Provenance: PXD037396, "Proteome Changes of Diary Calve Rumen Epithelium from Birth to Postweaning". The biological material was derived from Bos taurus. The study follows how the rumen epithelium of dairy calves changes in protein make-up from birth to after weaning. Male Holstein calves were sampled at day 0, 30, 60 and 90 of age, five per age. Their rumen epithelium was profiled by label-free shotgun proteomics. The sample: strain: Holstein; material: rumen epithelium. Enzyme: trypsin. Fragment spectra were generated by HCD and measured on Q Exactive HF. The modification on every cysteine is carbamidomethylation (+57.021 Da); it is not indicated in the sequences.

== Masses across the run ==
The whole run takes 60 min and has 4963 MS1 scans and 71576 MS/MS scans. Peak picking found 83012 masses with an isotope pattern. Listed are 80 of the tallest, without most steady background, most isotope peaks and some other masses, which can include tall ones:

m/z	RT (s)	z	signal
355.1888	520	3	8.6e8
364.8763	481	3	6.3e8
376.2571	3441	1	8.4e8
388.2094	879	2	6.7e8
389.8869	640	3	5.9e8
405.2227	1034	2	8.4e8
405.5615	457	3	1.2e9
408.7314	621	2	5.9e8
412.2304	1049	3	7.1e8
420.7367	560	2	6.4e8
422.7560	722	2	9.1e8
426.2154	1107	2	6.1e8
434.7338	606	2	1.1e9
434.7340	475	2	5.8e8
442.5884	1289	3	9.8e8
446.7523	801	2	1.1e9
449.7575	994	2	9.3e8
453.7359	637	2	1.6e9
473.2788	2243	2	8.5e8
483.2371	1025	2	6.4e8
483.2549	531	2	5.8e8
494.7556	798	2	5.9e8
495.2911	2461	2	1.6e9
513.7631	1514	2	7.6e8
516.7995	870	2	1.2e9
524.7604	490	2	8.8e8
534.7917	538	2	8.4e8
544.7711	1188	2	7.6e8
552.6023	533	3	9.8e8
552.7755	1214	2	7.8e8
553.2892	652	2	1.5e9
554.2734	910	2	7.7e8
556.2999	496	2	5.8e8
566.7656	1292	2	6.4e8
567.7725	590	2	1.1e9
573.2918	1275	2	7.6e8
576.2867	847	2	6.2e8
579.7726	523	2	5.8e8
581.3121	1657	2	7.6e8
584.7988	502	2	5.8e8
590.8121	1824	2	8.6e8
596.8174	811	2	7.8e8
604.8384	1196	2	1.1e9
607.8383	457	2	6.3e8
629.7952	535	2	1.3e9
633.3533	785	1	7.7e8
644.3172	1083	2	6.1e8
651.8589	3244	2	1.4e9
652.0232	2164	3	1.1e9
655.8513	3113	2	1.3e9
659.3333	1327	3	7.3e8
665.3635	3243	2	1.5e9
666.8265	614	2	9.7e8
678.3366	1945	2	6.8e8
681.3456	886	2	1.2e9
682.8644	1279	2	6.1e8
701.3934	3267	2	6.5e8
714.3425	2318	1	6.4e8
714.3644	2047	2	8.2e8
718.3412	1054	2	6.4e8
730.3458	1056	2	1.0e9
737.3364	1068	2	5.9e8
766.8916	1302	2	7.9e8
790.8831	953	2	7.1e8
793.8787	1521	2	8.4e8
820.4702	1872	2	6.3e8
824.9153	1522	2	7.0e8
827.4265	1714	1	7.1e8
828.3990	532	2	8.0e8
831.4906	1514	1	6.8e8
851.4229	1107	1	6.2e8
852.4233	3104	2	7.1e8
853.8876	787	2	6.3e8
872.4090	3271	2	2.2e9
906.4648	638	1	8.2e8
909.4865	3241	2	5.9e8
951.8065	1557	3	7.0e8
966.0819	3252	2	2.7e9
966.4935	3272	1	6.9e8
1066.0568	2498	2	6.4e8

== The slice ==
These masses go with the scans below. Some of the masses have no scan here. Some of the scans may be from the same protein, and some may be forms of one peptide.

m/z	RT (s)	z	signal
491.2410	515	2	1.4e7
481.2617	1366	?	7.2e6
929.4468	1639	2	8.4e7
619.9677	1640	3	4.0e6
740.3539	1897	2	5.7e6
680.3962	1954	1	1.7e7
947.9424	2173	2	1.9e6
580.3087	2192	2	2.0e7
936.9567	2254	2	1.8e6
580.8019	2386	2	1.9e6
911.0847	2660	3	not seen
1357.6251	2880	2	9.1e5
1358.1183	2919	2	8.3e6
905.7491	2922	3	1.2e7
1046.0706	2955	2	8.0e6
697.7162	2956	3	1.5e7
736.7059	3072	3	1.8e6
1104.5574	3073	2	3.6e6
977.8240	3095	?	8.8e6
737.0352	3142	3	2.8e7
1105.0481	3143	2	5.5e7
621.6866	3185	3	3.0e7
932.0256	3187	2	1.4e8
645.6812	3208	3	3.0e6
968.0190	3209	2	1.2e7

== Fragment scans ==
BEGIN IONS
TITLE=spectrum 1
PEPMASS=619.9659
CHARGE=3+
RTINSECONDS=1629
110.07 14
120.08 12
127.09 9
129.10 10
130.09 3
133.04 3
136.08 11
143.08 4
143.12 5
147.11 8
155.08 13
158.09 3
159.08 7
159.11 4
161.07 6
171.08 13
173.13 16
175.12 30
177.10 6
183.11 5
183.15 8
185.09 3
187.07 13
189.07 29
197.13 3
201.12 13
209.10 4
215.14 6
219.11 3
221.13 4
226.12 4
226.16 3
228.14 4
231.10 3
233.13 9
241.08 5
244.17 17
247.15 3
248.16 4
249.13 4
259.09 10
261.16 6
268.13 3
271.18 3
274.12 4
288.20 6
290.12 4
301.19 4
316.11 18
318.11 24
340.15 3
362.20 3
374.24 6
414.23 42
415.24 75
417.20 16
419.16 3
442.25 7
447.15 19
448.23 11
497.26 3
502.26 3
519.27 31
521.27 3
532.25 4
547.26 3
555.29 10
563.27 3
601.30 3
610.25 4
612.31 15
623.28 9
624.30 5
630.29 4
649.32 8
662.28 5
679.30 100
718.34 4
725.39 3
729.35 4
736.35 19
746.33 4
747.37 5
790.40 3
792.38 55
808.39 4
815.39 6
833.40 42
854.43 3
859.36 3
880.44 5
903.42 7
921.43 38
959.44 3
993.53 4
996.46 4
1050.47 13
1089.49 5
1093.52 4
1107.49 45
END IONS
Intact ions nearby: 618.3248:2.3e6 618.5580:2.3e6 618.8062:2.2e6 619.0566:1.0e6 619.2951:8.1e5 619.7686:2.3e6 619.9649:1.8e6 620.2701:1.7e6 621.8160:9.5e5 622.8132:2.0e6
Best match: VTFTASTGPYPSESANTK (confidence 0.99)
From: Protein-glutamine gamma-glutamyltransferase E (TGM3, A6QP57)
Peaks accounted for:
833.40 → y8
736.35 → y7
173.13 → a2
417.20 → y8^2
201.12 → b2
120.08 → immonium F
136.08 → immonium Y
129.10 → y1-H2O
649.32 → y6
147.11 → y1
815.39 → y8-H2O
747.37 → b8-H2O
183.11 → b2-H2O
1093.52 → y10
718.34 → y7-H2O
996.46 → y9
248.16 → y2
130.09 → y1-NH3
362.20 → y3
547.26 → y10^2
502.26 → y5-H2O
Probably co-isolated: MGEEICACIR, 2+, precursor 619.77. Ions: y1 175.12, b2 189.07, y2 288.20, b3 318.11, b4 447.15, y3 448.23, y4 519.27, y5 679.30, y6 792.38, y7 921.43, y8 1050.47, y9 1107.49

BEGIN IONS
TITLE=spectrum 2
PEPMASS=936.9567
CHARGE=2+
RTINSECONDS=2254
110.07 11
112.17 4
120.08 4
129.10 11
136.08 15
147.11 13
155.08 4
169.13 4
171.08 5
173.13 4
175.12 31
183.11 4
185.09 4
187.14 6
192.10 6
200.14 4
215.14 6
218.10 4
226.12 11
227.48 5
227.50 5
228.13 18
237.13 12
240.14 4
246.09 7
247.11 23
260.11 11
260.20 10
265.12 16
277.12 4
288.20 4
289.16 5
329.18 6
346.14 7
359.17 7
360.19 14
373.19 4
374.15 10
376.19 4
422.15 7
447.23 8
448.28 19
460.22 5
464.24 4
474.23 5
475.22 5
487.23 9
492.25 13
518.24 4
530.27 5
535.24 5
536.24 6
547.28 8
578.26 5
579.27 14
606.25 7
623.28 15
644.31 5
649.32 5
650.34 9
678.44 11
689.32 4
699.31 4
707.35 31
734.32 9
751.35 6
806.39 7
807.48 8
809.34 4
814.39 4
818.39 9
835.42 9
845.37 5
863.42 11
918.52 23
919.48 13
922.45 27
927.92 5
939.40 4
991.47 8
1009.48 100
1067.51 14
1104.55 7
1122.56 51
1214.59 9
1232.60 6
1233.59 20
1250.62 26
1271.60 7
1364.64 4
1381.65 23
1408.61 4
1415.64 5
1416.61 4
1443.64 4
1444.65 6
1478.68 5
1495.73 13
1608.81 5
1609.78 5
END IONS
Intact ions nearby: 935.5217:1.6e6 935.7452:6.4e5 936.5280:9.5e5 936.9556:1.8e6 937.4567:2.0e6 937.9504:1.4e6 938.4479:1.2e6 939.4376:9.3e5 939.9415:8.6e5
Best match: YTLNMQISSQGSDSTLK (confidence 0.99)
From: Protein-glutamine gamma-glutamyltransferase E (TGM3, A6QP57)
Peaks accounted for:
1009.48 → y10
1122.56 → y11
707.35 → y7
922.45 → y9
1250.62 → y12
247.11 → b2-H2O
1381.65 → y13
1233.59 → y12-NH3
448.28 → y4
228.13 → int. LN
265.12 → b2
623.28 → b5
136.08 → immonium Y
360.19 → b3-H2O
147.11 → y1
1495.73 → y14
492.25 → b4
237.13 → a2
129.10 → y1-H2O
260.11 → int. MQ
260.20 → y2
374.15 → int. NMQ
835.42 → y8
487.23 → int. LNMQ
818.39 → y8-NH3
734.32 → b6-NH3
650.34 → y6
991.47 → y10-H2O
359.17 → int. LNM
1104.55 → y11-H2O
606.25 → b5-NH3
329.18 → int. TLN
1232.60 → y12-H2O
751.35 → b6
187.14 → int. TL-CO
215.14 → int. TL
460.22 → int. TLNM
1478.68 → y14-NH3
1608.81 → y15
475.22 → b4-NH3
474.23 → b4-H2O
1364.64 → y13-NH3
1408.61 → b13-NH3
373.19 → int. MQI
200.14 → int. LN-CO

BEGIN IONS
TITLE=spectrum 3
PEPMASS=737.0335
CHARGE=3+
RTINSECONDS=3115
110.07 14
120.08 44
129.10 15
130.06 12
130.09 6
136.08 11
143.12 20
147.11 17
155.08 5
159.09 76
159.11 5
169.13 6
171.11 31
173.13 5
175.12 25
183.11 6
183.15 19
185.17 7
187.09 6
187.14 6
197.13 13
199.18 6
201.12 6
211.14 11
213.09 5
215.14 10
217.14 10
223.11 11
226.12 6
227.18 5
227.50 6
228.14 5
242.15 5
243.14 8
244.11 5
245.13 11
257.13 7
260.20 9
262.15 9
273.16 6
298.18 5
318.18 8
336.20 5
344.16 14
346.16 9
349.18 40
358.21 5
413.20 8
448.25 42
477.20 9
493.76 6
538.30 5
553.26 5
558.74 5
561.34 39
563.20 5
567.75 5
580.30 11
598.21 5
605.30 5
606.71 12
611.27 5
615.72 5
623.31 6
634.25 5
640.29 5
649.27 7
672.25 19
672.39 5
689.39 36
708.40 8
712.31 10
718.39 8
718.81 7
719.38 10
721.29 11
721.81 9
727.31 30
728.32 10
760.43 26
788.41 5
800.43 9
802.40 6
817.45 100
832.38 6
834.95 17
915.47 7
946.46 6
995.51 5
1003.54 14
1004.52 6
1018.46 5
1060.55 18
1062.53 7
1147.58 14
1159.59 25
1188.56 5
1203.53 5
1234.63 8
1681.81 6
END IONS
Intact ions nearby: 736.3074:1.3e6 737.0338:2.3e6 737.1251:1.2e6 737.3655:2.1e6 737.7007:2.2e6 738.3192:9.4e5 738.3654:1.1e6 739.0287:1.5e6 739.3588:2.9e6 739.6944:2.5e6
Best match: AVFPLSN(deam)GTSSSGWGAQLVSSR (confidence 0.90)
From: Protein-glutamine gamma-glutamyltransferase E (TGM3, A6QP57)
Peaks accounted for:
817.45 → y8
159.09 → immonium W
120.08 → immonium F
448.25 → y4
349.18 → y3
561.34 → y5
689.39 → y6
171.11 → b2
760.43 → y7
175.12 → y1
143.12 → a2
183.15 → int. PL-CO
1060.55 → y10
1003.54 → y9
1147.58 → y11
245.13 → y2-NH3
211.14 → int. PL
262.15 → y2
800.43 → y8-NH3
318.18 → b3
1234.63 → y12
413.20 → int. PLSN(deam)
1062.53 → b11
257.13 → int. GAQ
946.46 → y19^2
201.12 → int. LS
183.11 → int. LS-H2O
493.76 → y9-NH3^2
832.38 → y17-H2O^2
358.21 → int. FPL
1188.56 → b13-H2O
173.13 → int. LS-CO
244.11 → int. GW
242.15 → int. QL
336.20 → y6-H2O^2
298.18 → int. PLS

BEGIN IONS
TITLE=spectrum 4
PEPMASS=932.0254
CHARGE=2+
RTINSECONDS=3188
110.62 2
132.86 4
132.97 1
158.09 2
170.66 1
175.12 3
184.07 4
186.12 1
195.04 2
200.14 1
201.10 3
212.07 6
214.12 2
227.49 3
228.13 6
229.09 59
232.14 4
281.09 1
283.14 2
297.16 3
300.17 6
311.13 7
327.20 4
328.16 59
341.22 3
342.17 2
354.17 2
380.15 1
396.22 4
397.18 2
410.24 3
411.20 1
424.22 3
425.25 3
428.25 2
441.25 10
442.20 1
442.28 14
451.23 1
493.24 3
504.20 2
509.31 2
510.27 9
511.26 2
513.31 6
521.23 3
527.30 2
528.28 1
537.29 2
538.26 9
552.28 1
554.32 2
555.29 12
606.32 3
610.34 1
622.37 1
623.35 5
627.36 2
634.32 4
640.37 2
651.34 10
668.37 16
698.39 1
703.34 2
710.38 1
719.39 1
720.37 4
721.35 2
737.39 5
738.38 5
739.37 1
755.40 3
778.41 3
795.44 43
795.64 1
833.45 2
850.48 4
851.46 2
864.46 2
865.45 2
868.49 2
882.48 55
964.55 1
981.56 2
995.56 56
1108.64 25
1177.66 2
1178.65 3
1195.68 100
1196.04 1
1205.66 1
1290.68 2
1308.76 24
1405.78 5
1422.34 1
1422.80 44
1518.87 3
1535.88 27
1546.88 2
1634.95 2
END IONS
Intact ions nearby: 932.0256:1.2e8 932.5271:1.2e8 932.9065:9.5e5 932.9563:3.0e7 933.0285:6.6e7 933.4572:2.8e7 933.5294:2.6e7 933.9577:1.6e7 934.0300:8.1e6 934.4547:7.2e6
Best match: NNVLNISILSPANAPIGR (confidence 0.99)
From: Protein-glutamine gamma-glutamyltransferase E (TGM3, A6QP57)
Peaks accounted for:
1195.68 → y12
328.16 → b3
229.09 → b2
995.56 → y10
882.48 → y9
1422.80 → y14
795.44 → y8
1535.88 → y15
1108.64 → y11
1308.76 → y13
668.37 → b6
442.28 → y4
555.29 → b5
651.34 → b6-NH3
441.25 → b4
538.26 → b5-NH3
311.13 → b3-NH3
513.31 → y5
212.07 → b2-NH3
300.17 → a3
228.13 → int. LN
1405.78 → y14-NH3
738.38 → b7-NH3
737.39 → b7-H2O
396.22 → int. NAPI
850.48 → b8-H2O
327.20 → int. NVL
232.14 → y2
424.22 → b4-NH3
778.41 → y8-NH3
755.40 → b7
341.22 → int. LNI
1518.87 → y15-NH3
175.12 → y1
201.10 → a2
1178.65 → y12-NH3
425.25 → y4-NH3
640.37 → a6
851.46 → b8-NH3
1634.95 → y16
283.14 → int. PAN
1177.66 → y12-H2O
865.45 → y9-NH3
354.17 → int. PANA
868.49 → b8
864.46 → y9-H2O
527.30 → a5
158.09 → y1-NH3
627.36 → y6
428.25 → int. LNIS
964.55 → b9-NH3
200.14 → int. LN-CO
698.39 → y7
451.23 → int. PANAP
610.34 → y6-NH3

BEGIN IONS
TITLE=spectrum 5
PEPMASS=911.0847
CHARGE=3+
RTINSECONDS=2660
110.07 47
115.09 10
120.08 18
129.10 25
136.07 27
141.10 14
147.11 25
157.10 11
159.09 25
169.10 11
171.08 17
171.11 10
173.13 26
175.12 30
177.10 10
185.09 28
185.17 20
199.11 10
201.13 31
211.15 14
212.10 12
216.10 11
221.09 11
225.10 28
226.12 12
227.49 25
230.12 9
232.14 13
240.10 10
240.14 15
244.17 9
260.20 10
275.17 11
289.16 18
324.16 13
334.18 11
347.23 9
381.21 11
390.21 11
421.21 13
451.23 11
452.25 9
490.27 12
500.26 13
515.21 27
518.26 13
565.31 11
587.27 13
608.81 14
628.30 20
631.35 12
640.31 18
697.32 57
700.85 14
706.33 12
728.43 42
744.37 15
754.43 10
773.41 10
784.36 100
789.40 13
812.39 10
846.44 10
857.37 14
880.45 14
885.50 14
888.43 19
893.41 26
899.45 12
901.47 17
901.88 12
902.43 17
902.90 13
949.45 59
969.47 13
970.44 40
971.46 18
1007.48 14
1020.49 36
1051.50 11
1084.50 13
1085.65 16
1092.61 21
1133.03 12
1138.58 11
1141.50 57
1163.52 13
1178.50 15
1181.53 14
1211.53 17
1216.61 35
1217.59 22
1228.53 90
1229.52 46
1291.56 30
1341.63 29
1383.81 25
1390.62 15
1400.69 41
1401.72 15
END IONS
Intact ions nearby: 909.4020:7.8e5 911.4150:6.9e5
Best match: VLSAM(ox)IN(deam)GNDDSGVISGNWSGSYTGGR (confidence 0.65); VLSAM(ox)INGN(deam)DDSGVISGNWSGSYTGGR (confidence 0.15); VLSAM(ox)INGNDDSGVISGNWSGSYTGGR isolated at M+1 (confidence 0.05)
Deamidation and a 13C precursor both add about 1 Da.
From: Protein-glutamine gamma-glutamyltransferase E (TGM3, A6QP57)
Fragments explained for the leading candidate:
784.36 → y8
1228.53 → y12
1141.50 → y11
697.32 → y7
970.44 → y9
175.12 → y1
1291.56 → b13
1341.63 → y13
136.07 → immonium Y
159.09 → immonium W
185.17 → a2
640.31 → y6
289.16 → y3
1211.53 → y12-NH3
1390.62 → b14
518.26 → b5
500.26 → b5-H2O
232.14 → y2
1084.50 → y10
631.35 → b6
899.45 → b9-H2O
490.27 → a5
390.21 → y4
216.10 → int. TGG

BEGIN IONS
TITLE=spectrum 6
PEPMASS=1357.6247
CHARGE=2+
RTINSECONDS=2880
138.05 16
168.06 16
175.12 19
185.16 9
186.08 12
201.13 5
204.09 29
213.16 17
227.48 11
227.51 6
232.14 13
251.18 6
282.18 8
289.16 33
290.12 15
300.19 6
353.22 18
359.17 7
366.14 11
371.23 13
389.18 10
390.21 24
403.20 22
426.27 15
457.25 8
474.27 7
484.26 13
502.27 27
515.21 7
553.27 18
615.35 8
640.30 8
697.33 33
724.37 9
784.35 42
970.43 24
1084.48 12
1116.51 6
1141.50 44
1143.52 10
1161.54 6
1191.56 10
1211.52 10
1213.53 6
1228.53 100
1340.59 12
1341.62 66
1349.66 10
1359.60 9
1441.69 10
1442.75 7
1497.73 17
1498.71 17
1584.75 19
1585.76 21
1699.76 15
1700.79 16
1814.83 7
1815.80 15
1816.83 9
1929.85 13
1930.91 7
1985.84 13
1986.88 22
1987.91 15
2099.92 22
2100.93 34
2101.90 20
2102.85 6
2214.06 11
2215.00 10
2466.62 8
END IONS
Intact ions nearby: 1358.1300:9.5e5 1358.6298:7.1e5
Best match: VLSAMINGNDDSGVISGNWSGSYTGGR (confidence 0.99)
From: Protein-glutamine gamma-glutamyltransferase E (TGM3, A6QP57)
Peaks accounted for:
1228.53 → y12
1341.62 → y13
1141.50 → y11
784.35 → y8
2100.93 → y21+i
289.16 → y3
697.33 → y7
502.27 → b5
390.21 → y4
970.43 → y9
2099.92 → y21
403.20 → int. LSAM
1585.76 → y16+i
175.12 → y1
1584.75 → y16
353.22 → b4-H2O
553.27 → y5
213.16 → b2
1497.73 → y15
1699.76 → y17
290.12 → int. SAM
1985.84 → y20
371.23 → b4
484.26 → b5-H2O
232.14 → y2
1084.48 → y10
1211.52 → y12-NH3
185.16 → a2
282.18 → b3-H2O
640.30 → y6
615.35 → b6
1930.91 → b19
359.17 → int. MIN
474.27 → a5
300.19 → b3

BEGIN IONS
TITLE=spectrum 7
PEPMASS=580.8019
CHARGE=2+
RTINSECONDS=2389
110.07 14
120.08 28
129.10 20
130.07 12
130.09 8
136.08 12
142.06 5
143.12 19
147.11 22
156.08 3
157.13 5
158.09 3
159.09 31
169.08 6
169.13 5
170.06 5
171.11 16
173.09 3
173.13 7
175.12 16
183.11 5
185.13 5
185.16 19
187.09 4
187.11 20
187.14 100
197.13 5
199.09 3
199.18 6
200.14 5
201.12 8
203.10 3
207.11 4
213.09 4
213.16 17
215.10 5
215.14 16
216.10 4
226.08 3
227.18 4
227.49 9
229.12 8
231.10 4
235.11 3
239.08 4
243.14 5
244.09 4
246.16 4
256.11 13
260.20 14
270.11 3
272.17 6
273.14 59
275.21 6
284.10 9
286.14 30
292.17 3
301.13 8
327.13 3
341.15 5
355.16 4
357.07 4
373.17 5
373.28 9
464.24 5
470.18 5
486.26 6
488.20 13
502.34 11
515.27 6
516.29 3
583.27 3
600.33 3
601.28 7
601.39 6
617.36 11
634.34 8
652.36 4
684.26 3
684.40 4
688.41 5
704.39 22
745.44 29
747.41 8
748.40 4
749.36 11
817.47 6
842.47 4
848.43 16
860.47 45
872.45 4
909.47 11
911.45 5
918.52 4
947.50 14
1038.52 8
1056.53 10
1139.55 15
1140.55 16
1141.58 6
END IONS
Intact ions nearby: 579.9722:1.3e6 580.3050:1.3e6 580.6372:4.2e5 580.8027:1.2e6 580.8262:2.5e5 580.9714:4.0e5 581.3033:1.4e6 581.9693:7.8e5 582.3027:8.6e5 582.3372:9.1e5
Best match: NWN(deam)GSVEILK (confidence 0.99)
From: Protein-glutamine gamma-glutamyltransferase E (TGM3, A6QP57)
Peaks accounted for:
273.14 → a2
860.47 → y8
159.09 → immonium W
745.44 → y7
147.11 → y1
129.10 → y1-H2O
260.20 → y2
373.28 → y3
284.10 → b2-NH3
301.13 → b2
130.09 → y1-NH3
515.27 → y9-NH3^2
601.39 → y5
373.17 → int. GSVE
842.47 → y8-H2O

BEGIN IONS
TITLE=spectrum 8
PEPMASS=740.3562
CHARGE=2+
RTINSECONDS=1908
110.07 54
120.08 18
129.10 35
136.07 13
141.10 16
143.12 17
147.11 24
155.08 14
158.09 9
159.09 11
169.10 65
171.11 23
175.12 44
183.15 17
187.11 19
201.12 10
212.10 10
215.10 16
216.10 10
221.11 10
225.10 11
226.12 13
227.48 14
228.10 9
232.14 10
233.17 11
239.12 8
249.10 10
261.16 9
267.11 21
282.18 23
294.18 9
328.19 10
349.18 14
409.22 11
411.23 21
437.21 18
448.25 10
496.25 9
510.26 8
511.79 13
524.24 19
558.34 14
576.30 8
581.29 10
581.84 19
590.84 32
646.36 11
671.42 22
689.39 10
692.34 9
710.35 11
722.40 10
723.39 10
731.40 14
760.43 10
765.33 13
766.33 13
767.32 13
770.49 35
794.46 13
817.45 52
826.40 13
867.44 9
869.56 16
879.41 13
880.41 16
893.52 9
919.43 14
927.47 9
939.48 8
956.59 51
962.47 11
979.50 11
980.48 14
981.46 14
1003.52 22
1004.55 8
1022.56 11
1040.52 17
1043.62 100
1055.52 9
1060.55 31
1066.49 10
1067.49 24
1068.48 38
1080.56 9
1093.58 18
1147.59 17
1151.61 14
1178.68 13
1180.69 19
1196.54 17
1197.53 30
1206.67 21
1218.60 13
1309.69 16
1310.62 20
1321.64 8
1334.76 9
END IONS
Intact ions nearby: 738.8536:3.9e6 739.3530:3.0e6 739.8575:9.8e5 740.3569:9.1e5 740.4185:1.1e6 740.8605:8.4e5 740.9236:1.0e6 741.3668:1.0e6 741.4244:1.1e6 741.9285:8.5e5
Compared with scan 3, the neutral mass is about 729.38 Da lighter. The peaks in common include that scan's y3, y4, y6, y7, y8, y9, y10 and y11.
Best match: GTSSSGWGAQLVSSR (confidence 0.90)
From: Protein-glutamine gamma-glutamyltransferase E (TGM3, A6QP57)
Peaks accounted for:
817.45 → y8
175.12 → y1
1060.55 → y10
1003.52 → y9
1147.59 → y11
349.18 → y3
159.09 → immonium W
689.39 → y6
448.25 → y4
760.43 → y7
158.09 → y1-NH3
228.10 → b3-H2O
1321.64 → y13

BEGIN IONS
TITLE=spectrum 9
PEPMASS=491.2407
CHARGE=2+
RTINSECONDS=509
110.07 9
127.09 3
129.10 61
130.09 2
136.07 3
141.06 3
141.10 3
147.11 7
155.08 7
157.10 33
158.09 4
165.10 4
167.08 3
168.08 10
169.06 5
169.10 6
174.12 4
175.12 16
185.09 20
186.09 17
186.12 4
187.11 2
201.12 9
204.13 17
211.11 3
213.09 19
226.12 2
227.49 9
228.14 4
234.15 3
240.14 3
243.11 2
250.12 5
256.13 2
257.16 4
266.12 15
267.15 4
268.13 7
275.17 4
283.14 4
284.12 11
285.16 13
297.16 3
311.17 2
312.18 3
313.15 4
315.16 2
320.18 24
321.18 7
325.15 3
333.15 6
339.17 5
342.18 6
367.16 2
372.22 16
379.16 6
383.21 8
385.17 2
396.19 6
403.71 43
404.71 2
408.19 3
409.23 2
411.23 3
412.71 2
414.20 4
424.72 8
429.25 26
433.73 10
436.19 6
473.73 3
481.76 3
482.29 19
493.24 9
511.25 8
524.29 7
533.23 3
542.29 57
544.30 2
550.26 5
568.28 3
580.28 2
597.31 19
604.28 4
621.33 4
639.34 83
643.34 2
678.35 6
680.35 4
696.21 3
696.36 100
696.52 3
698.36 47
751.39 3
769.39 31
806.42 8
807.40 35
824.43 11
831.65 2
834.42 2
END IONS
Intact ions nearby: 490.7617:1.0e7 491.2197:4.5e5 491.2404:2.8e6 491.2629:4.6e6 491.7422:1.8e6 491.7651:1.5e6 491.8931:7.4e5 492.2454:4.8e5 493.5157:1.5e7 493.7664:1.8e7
Best match: DPATDVAHR (confidence 0.99)
From: Protein-glutamine gamma-glutamyltransferase E (TGM3, A6QP57)
Peaks accounted for:
698.36 → y6
769.39 → y7
185.09 → a2
482.29 → y4
597.31 → y5
213.09 → b2
175.12 → y1
266.12 → b3-H2O
284.12 → b3
433.73 → y8^2
110.07 → immonium H
424.72 → y8-H2O^2
383.21 → y3
158.09 → y1-NH3
680.35 → y6-H2O
312.18 → y2
751.39 → y7-H2O
385.17 → b4
580.28 → y5-NH3
256.13 → a3
367.16 → b4-H2O

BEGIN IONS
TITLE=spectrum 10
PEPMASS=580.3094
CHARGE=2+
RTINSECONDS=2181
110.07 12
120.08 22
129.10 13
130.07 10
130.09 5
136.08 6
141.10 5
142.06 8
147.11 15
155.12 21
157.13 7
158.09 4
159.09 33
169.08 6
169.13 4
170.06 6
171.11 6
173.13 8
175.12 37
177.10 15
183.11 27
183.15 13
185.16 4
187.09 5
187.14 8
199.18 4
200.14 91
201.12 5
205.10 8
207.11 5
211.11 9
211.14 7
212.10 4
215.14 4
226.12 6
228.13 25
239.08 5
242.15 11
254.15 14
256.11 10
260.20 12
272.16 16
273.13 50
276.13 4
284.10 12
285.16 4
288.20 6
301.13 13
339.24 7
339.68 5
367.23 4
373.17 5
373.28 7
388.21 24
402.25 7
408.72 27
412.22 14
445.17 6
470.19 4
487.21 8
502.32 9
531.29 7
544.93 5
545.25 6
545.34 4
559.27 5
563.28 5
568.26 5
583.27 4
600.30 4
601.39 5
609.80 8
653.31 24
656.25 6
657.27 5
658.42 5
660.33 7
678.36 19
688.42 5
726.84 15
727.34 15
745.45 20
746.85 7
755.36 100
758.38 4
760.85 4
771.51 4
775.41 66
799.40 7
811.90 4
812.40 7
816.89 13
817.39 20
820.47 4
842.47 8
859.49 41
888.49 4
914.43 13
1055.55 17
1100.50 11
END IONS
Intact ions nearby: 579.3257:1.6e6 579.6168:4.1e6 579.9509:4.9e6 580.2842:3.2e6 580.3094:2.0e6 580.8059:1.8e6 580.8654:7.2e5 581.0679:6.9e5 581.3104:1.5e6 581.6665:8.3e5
Relative to scan 7, this peptide measures about 0.99 Da lighter. Shared peaks include scan 7's b2, y1, y2, y3, y5 and y7. Shifted by that mass: scan 7's y8 to 859.49.
Best match: NWNGSVEILK (confidence 0.99)
From: Protein-glutamine gamma-glutamyltransferase E (TGM3, A6QP57)
Peaks accounted for:
273.13 → a2
859.49 → y8
159.09 → immonium W
745.45 → y7
147.11 → y1
301.13 → b2
129.10 → y1-H2O
260.20 → y2
284.10 → b2-NH3
502.32 → y4
842.47 → y8-NH3
373.28 → y3
601.39 → y5
130.09 → y1-NH3
688.42 → y6
Probably co-isolated: NLGFSTWDREENIR, 3+, precursor 579.62. Ions: y1 175.12, b2 228.13, b3 285.16, y2 288.20, y3 402.25, y4 531.29, y5 660.33

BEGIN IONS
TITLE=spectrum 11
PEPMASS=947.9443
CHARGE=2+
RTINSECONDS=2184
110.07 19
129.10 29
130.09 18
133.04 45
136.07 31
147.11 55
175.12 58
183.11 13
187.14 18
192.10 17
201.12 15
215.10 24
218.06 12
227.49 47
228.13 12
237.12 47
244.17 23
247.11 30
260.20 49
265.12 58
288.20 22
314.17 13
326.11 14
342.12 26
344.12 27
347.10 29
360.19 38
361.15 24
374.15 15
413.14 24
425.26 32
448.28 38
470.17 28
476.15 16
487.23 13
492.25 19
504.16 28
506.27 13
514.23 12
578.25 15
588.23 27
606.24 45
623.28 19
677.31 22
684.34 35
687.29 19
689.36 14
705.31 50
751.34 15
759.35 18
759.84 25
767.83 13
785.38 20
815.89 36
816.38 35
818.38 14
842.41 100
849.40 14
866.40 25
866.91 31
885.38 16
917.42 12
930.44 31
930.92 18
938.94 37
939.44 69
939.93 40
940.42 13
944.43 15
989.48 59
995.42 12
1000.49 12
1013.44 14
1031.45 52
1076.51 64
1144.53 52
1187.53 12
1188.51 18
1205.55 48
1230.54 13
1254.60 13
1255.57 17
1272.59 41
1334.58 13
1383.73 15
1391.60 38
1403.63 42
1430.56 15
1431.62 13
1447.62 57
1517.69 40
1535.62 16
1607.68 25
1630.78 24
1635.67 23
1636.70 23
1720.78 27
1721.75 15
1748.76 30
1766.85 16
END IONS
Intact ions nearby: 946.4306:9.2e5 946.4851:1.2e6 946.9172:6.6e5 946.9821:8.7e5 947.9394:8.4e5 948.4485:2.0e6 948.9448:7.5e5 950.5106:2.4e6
Against scan 2, this peptide measures about 21.98 Da heavier. Recurring here: that scan's b2, b4, b5, b6, y1, y2 and y4. Shifted by that mass: scan 2's y9 to 944.43, y10 to 1031.45, y11 to 1144.53, y12 to 1272.59, y13 to 1403.63.
Best match: YTLNMQISSQGSDSTLK + a sodium ion in place of a proton (+21.982 Da) (site open) (confidence 0.90)
From: Protein-glutamine gamma-glutamyltransferase E (TGM3, A6QP57)
Peaks accounted for:
939.44 → prec-NH3^2
265.12 → b2
1447.62 → b13
147.11 → y1
1144.53 → y11
1031.45 → y10
260.20 → y2
1205.55 → b11-H2O
237.12 → a2
1403.63 → y13
1272.59 → y12
1517.69 → y14
448.28 → y4
360.19 → b3-H2O
938.94 → prec-H2O^2
815.89 → y15^2
136.07 → immonium Y
247.11 → b2-H2O
1748.76 → b16
129.10 → y1-H2O
1720.78 → a16
866.40 → y16^2
1630.78 → y15
1635.67 → b15
623.28 → b5
492.25 → b4
130.09 → y1-NH3
759.35 → y14^2
1255.57 → y12-NH3
944.43 → y9
1430.56 → b13-NH3
751.34 → b6
374.15 → int. NMQ
1013.44 → y10-H2O
1254.60 → y12-H2O

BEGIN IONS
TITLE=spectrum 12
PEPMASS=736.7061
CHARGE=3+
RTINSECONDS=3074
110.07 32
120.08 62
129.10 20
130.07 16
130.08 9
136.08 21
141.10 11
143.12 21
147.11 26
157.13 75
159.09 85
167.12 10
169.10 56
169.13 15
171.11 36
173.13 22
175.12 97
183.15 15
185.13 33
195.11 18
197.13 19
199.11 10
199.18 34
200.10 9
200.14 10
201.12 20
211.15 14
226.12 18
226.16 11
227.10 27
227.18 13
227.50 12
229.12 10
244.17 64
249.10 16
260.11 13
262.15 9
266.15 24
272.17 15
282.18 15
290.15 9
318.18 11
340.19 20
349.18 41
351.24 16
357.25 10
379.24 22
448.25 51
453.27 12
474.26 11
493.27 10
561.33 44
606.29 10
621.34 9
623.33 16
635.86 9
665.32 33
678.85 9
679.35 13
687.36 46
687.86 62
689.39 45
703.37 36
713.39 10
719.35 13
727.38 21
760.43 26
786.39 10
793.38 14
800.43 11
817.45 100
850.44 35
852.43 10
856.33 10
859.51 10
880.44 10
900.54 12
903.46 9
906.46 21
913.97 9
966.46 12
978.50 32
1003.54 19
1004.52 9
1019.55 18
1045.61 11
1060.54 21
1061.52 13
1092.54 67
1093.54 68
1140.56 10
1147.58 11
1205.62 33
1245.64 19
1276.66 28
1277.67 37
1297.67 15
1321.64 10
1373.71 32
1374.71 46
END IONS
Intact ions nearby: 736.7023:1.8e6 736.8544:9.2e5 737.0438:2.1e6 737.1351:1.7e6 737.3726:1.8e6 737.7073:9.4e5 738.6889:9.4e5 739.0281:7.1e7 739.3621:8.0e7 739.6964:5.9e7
Against scan 3, the neutral mass is about 0.98 Da lighter. The peaks in common include that scan's y4, y5, y6, y7, y8, y9, y10 and y11. Shifted by that mass: scan 3's b11 to 1061.52.
Best match: AVFPLSNGTSSSGWGAQLVSSR (confidence 0.99)
From: Protein-glutamine gamma-glutamyltransferase E (TGM3, A6QP57)
Peaks accounted for:
817.45 → y8
175.12 → y1
159.09 → immonium W
120.08 → immonium F
448.25 → y4
689.39 → y6
561.33 → y5
349.18 → y3
171.11 → b2
760.43 → y7
1060.54 → y10
143.12 → a2
1003.54 → y9
1061.52 → b11
1147.58 → y11
800.43 → y8-NH3
318.18 → b3
493.27 → y9-H2O^2
1321.64 → y13
262.15 → y2

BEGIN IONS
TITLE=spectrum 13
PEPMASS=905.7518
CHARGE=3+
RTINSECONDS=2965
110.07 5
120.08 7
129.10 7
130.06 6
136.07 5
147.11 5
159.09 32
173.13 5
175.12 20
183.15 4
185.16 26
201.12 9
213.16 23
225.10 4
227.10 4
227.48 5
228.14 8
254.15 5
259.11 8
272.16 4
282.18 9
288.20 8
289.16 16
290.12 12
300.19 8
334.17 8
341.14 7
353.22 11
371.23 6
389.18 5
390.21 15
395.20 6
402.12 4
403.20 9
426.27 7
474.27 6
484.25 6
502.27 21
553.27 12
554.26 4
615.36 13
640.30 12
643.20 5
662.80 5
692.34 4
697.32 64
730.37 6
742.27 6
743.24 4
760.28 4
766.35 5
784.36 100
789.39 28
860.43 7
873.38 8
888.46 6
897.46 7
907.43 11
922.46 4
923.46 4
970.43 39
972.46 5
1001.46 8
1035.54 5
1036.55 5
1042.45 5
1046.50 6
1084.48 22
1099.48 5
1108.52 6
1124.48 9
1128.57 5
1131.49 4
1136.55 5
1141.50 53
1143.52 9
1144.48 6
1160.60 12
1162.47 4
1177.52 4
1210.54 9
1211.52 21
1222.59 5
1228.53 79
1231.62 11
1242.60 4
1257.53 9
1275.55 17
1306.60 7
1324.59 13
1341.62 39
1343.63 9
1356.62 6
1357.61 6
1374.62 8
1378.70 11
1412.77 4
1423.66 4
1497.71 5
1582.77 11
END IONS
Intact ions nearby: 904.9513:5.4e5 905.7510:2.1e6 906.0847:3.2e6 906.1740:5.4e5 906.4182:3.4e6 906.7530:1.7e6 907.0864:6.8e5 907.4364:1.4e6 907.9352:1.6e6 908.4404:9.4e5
Compared with scan 6, this peptide measures about 1.00 Da heavier. Shared peaks include that scan's y7, y8, y9, y10, y11, y12, y13 and y15.
Best match: VLSAMIN(deam)GNDDSGVISGNWSGSYTGGR (confidence 0.90); VLSAMINGN(deam)DDSGVISGNWSGSYTGGR (confidence 0.05)
These differ only in where the modification sits.
From: Protein-glutamine gamma-glutamyltransferase E (TGM3, A6QP57)
Fragments explained for the leading candidate:
784.36 → y8
1228.53 → y12
697.32 → y7
1141.50 → y11
970.43 → y9
1341.62 → y13
159.09 → immonium W
185.16 → a2
213.16 → b2
1084.48 → y10
1211.52 → y12-NH3
502.27 → b5
175.12 → y1
1275.55 → b13
289.16 → y3
390.21 → y4
615.36 → b6
1324.59 → y13-NH3
640.30 → y6
290.12 → int. SAM
553.27 → y5
353.22 → b4-H2O
201.12 → int. LS
1124.48 → y11-NH3
1257.53 → b13-H2O
282.18 → b3-H2O
1210.54 → y12-H2O
403.20 → int. LSAM
1374.62 → b14
300.19 → b3
259.11 → int. SGN
484.25 → b5-H2O
730.37 → b7
371.23 → b4
474.27 → a5
1357.61 → b14-NH3
1356.62 → b14-H2O
766.35 → y8-H2O
136.07 → immonium Y
1042.45 → y21-NH3^2
173.13 → int. LS-CO
662.80 → y13-NH3^2
1497.71 → y15
1131.49 → b11
402.12 → int. N(deam)GND
1423.66 → y14-NH3

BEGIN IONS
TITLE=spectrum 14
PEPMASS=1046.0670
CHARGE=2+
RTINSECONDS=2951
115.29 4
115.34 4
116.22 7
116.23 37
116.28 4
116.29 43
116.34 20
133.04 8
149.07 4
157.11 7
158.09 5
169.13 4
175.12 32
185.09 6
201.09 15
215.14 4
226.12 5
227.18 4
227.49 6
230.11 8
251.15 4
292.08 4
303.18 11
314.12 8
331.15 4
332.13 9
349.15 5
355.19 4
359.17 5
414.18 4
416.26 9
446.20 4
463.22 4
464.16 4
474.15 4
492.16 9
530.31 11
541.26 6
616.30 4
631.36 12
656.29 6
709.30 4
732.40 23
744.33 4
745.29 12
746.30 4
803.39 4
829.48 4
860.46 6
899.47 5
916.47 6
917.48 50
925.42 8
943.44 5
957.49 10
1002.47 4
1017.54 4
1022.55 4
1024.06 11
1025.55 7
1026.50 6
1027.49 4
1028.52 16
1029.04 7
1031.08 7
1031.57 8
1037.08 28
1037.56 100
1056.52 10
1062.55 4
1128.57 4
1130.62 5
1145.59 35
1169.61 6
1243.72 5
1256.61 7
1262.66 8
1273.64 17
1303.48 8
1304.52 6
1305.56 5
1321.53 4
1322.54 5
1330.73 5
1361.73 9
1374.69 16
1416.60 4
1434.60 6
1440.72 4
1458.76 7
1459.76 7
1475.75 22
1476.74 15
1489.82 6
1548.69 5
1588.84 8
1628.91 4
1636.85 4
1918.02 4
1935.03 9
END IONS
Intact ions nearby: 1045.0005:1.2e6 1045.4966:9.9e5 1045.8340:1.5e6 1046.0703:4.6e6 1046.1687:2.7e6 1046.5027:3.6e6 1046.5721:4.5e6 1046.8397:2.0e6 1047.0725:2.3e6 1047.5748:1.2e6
Best match: RGQLFQVSLTLSQGLSSGGR (confidence 0.99)
From: Protein-glutamine gamma-glutamyltransferase E (TGM3, A6QP57)
Peaks accounted for:
1037.56 → prec-NH3^2
175.12 → y1
1037.08 → prec-H2O^2
1361.73 → y14
1935.03 → y19
1262.66 → y13
157.11 → y1-H2O
1489.82 → y15
1243.72 → b11
359.17 → y4-NH3
1330.73 → b12
158.09 → y1-NH3
1130.62 → b10
899.47 → b8-NH3
446.20 → y5-NH3
1062.55 → y11
1628.91 → b15
1636.85 → y16
1918.02 → y19-NH3
829.48 → b7
463.22 → y5
616.30 → y7-NH3
Probably co-isolated: EAMCPGVTGEDSSLLLTTQVEGQTTNLQR, 3+, precursor 1045.83. Ions: b2 201.09, y2 303.18, b3 332.13, y3 416.26, b4 492.16, y6 732.40, y7 860.46, y8 917.48, y10 1145.59, y11 1273.64, y12 1374.69

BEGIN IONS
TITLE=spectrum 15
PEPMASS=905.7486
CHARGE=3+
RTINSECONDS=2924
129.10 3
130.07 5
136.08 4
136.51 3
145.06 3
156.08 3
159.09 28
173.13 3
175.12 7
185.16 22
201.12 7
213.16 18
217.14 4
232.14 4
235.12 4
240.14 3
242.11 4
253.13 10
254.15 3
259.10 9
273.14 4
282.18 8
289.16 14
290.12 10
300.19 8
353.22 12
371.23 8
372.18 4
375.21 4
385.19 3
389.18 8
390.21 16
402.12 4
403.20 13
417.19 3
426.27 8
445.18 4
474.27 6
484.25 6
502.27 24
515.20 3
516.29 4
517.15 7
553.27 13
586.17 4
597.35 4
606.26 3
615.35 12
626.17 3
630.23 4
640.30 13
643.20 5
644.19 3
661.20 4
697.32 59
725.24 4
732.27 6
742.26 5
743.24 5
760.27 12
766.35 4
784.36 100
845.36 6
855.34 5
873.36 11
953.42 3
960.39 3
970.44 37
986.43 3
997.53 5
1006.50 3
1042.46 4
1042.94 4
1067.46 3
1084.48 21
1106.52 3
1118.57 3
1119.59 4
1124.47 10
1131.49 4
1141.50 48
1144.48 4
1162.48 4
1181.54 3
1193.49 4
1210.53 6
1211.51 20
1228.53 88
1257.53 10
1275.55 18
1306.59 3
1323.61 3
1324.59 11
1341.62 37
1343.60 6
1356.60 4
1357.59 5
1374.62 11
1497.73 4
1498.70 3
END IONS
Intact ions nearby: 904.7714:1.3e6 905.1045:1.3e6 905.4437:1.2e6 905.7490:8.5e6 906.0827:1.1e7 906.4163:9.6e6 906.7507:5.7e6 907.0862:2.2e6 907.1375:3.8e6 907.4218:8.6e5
The same precursor as scan 13. Recurring here: that scan's y6, y7, y8, y9, y10, y11, y12 and y13.
Best match: VLSAMIN(deam)GNDDSGVISGNWSGSYTGGR (confidence 0.75); VLSAMINGN(deam)DDSGVISGNWSGSYTGGR (confidence 0.15)
These differ only in where the modification sits.
From: Protein-glutamine gamma-glutamyltransferase E (TGM3, A6QP57)
Fragments explained for the leading candidate:
784.36 → y8
1228.53 → y12
697.32 → y7
1141.50 → y11
1341.62 → y13
970.44 → y9
159.09 → immonium W
502.27 → b5
185.16 → a2
1084.48 → y10
1211.51 → y12-NH3
1275.55 → b13
213.16 → b2
390.21 → y4
289.16 → y3
403.20 → int. LSAM
553.27 → y5
640.30 → y6
353.22 → b4-H2O
615.35 → b6
1324.59 → y13-NH3
1374.62 → b14
1257.53 → b13-H2O
290.12 → int. SAM
1124.47 → y11-NH3
259.10 → int. SGN
300.19 → b3
371.23 → b4
282.18 → b3-H2O
201.12 → int. LS
175.12 → y1
1210.53 → y12-H2O
484.25 → b5-H2O
474.27 → a5
1357.59 → b14-NH3
402.12 → int. N(deam)GND
1356.60 → b14-H2O
1131.49 → b11
766.35 → y8-H2O
232.14 → y2
136.08 → immonium Y
445.18 → int. SGNW
1323.61 → y13-H2O
1067.46 → y10-NH3
606.26 → y12-NH3^2
145.06 → int. SG
173.13 → int. LS-CO

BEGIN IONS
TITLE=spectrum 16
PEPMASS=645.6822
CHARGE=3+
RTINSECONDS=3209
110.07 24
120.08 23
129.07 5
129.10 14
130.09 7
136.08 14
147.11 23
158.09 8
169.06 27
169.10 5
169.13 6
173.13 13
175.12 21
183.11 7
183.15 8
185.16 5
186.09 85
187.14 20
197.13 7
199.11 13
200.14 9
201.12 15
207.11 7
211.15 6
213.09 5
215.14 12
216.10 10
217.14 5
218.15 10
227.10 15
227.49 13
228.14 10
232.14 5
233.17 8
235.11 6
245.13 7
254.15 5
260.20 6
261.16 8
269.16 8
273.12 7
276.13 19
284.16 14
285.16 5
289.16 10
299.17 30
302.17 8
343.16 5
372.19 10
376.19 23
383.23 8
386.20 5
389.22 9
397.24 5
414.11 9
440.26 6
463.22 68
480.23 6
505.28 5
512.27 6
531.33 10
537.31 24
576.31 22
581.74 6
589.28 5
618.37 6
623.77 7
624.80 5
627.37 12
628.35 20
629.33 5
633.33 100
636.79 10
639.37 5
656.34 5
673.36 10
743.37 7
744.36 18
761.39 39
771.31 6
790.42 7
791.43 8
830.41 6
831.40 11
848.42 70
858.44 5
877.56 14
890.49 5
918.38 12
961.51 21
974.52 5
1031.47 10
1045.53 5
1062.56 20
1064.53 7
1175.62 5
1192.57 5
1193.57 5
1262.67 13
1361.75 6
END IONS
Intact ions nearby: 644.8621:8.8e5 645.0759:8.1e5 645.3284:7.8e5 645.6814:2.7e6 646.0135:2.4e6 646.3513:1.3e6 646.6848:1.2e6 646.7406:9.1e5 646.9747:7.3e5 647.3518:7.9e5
Against scan 14, the neutral mass is about 156.09 Da lighter. Shared peaks include scan 14's y1, y5, y11, y13 and y14. Shifted by that mass: scan 14's b7 to 673.36 (b6 here), b10 to 974.52 (b9 here).
Best match: GQLFQVSLTLSQGLSSGGR (confidence 0.99)
From: Protein-glutamine gamma-glutamyltransferase E (TGM3, A6QP57)
Peaks accounted for:
633.33 → y7
186.09 → b2
848.42 → y9
463.22 → y5
761.39 → y8
299.17 → b3
169.06 → b2-NH3
376.19 → y4
120.08 → immonium F
576.31 → y6
961.51 → y10
175.12 → y1
187.14 → int. LT-CO
1062.56 → y11
276.13 → int. FQ
744.36 → y8-NH3
201.12 → int. SL
284.16 → int. SLT-H2O
173.13 → int. SL-CO
1262.67 → y13
215.14 → int. LT
831.40 → y9-NH3
289.16 → y3
673.36 → b6
228.14 → int. QV
216.10 → int. SQ
372.19 → y8-H2O^2
200.14 → int. QV-CO
389.22 → int. QLF
233.17 → int. LF-CO
261.16 → int. LF
302.17 → int. SLT
158.09 → a2
743.37 → b7-NH3
197.13 → int. LT-H2O
273.12 → int. SQG
183.11 → int. SL-H2O
1361.75 → y14
830.41 → y9-H2O
656.34 → b6-NH3
386.20 → int. LSQG
232.14 → y2
974.52 → b9
1045.53 → y11-NH3
1175.62 → y12

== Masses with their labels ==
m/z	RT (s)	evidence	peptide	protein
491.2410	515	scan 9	DPATDVAHR	TGM3
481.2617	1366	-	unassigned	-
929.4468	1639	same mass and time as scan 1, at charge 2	VTFTASTGPYPSESANTK	TGM3
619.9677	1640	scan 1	VTFTASTGPYPSESANTK	TGM3
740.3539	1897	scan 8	GTSSSGWGAQLVSSR	TGM3
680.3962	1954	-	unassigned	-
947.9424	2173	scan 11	YTLNMQISSQGSDSTLK with a sodium ion in place of a proton (+21.982 Da); the site is not settled	TGM3
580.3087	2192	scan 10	NWNGSVEILK	TGM3
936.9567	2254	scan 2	YTLNMQISSQGSDSTLK	TGM3
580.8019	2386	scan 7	NWN(deam)GSVEILK	TGM3
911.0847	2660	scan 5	VLSAM(ox)IN(deam)GNDDSGVISGNWSGSYTGGR (uncertain)	TGM3
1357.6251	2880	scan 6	VLSAMINGNDDSGVISGNWSGSYTGGR	TGM3
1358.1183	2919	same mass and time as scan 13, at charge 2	VLSAMIN(deam)GNDDSGVISGNWSGSYTGGR (site uncertain)	TGM3
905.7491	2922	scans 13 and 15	VLSAMIN(deam)GNDDSGVISGNWSGSYTGGR (site uncertain)	TGM3
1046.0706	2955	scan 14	RGQLFQVSLTLSQGLSSGGR	TGM3
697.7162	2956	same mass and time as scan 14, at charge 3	RGQLFQVSLTLSQGLSSGGR	TGM3
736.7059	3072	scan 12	AVFPLSNGTSSSGWGAQLVSSR	TGM3
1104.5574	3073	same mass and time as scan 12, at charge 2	AVFPLSNGTSSSGWGAQLVSSR	TGM3
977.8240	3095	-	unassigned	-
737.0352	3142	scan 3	AVFPLSN(deam)GTSSSGWGAQLVSSR	TGM3
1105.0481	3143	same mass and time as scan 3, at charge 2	AVFPLSN(deam)GTSSSGWGAQLVSSR	TGM3
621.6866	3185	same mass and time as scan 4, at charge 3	NNVLNISILSPANAPIGR	TGM3
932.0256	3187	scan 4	NNVLNISILSPANAPIGR	TGM3
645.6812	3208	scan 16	GQLFQVSLTLSQGLSSGGR	TGM3
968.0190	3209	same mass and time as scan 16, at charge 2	GQLFQVSLTLSQGLSSGGR	TGM3

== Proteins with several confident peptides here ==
- Scans 1, 2, 3, 4, 5, 6, 7, 8, 9, 10, 11, 12, 13, 14, 15 and 16: 10 peptides of Protein-glutamine gamma-glutamyltransferase E (TGM3, A6QP57). These scans cover residues 32-126, 201-209, 218-244 and 248-257 of its 691 residues.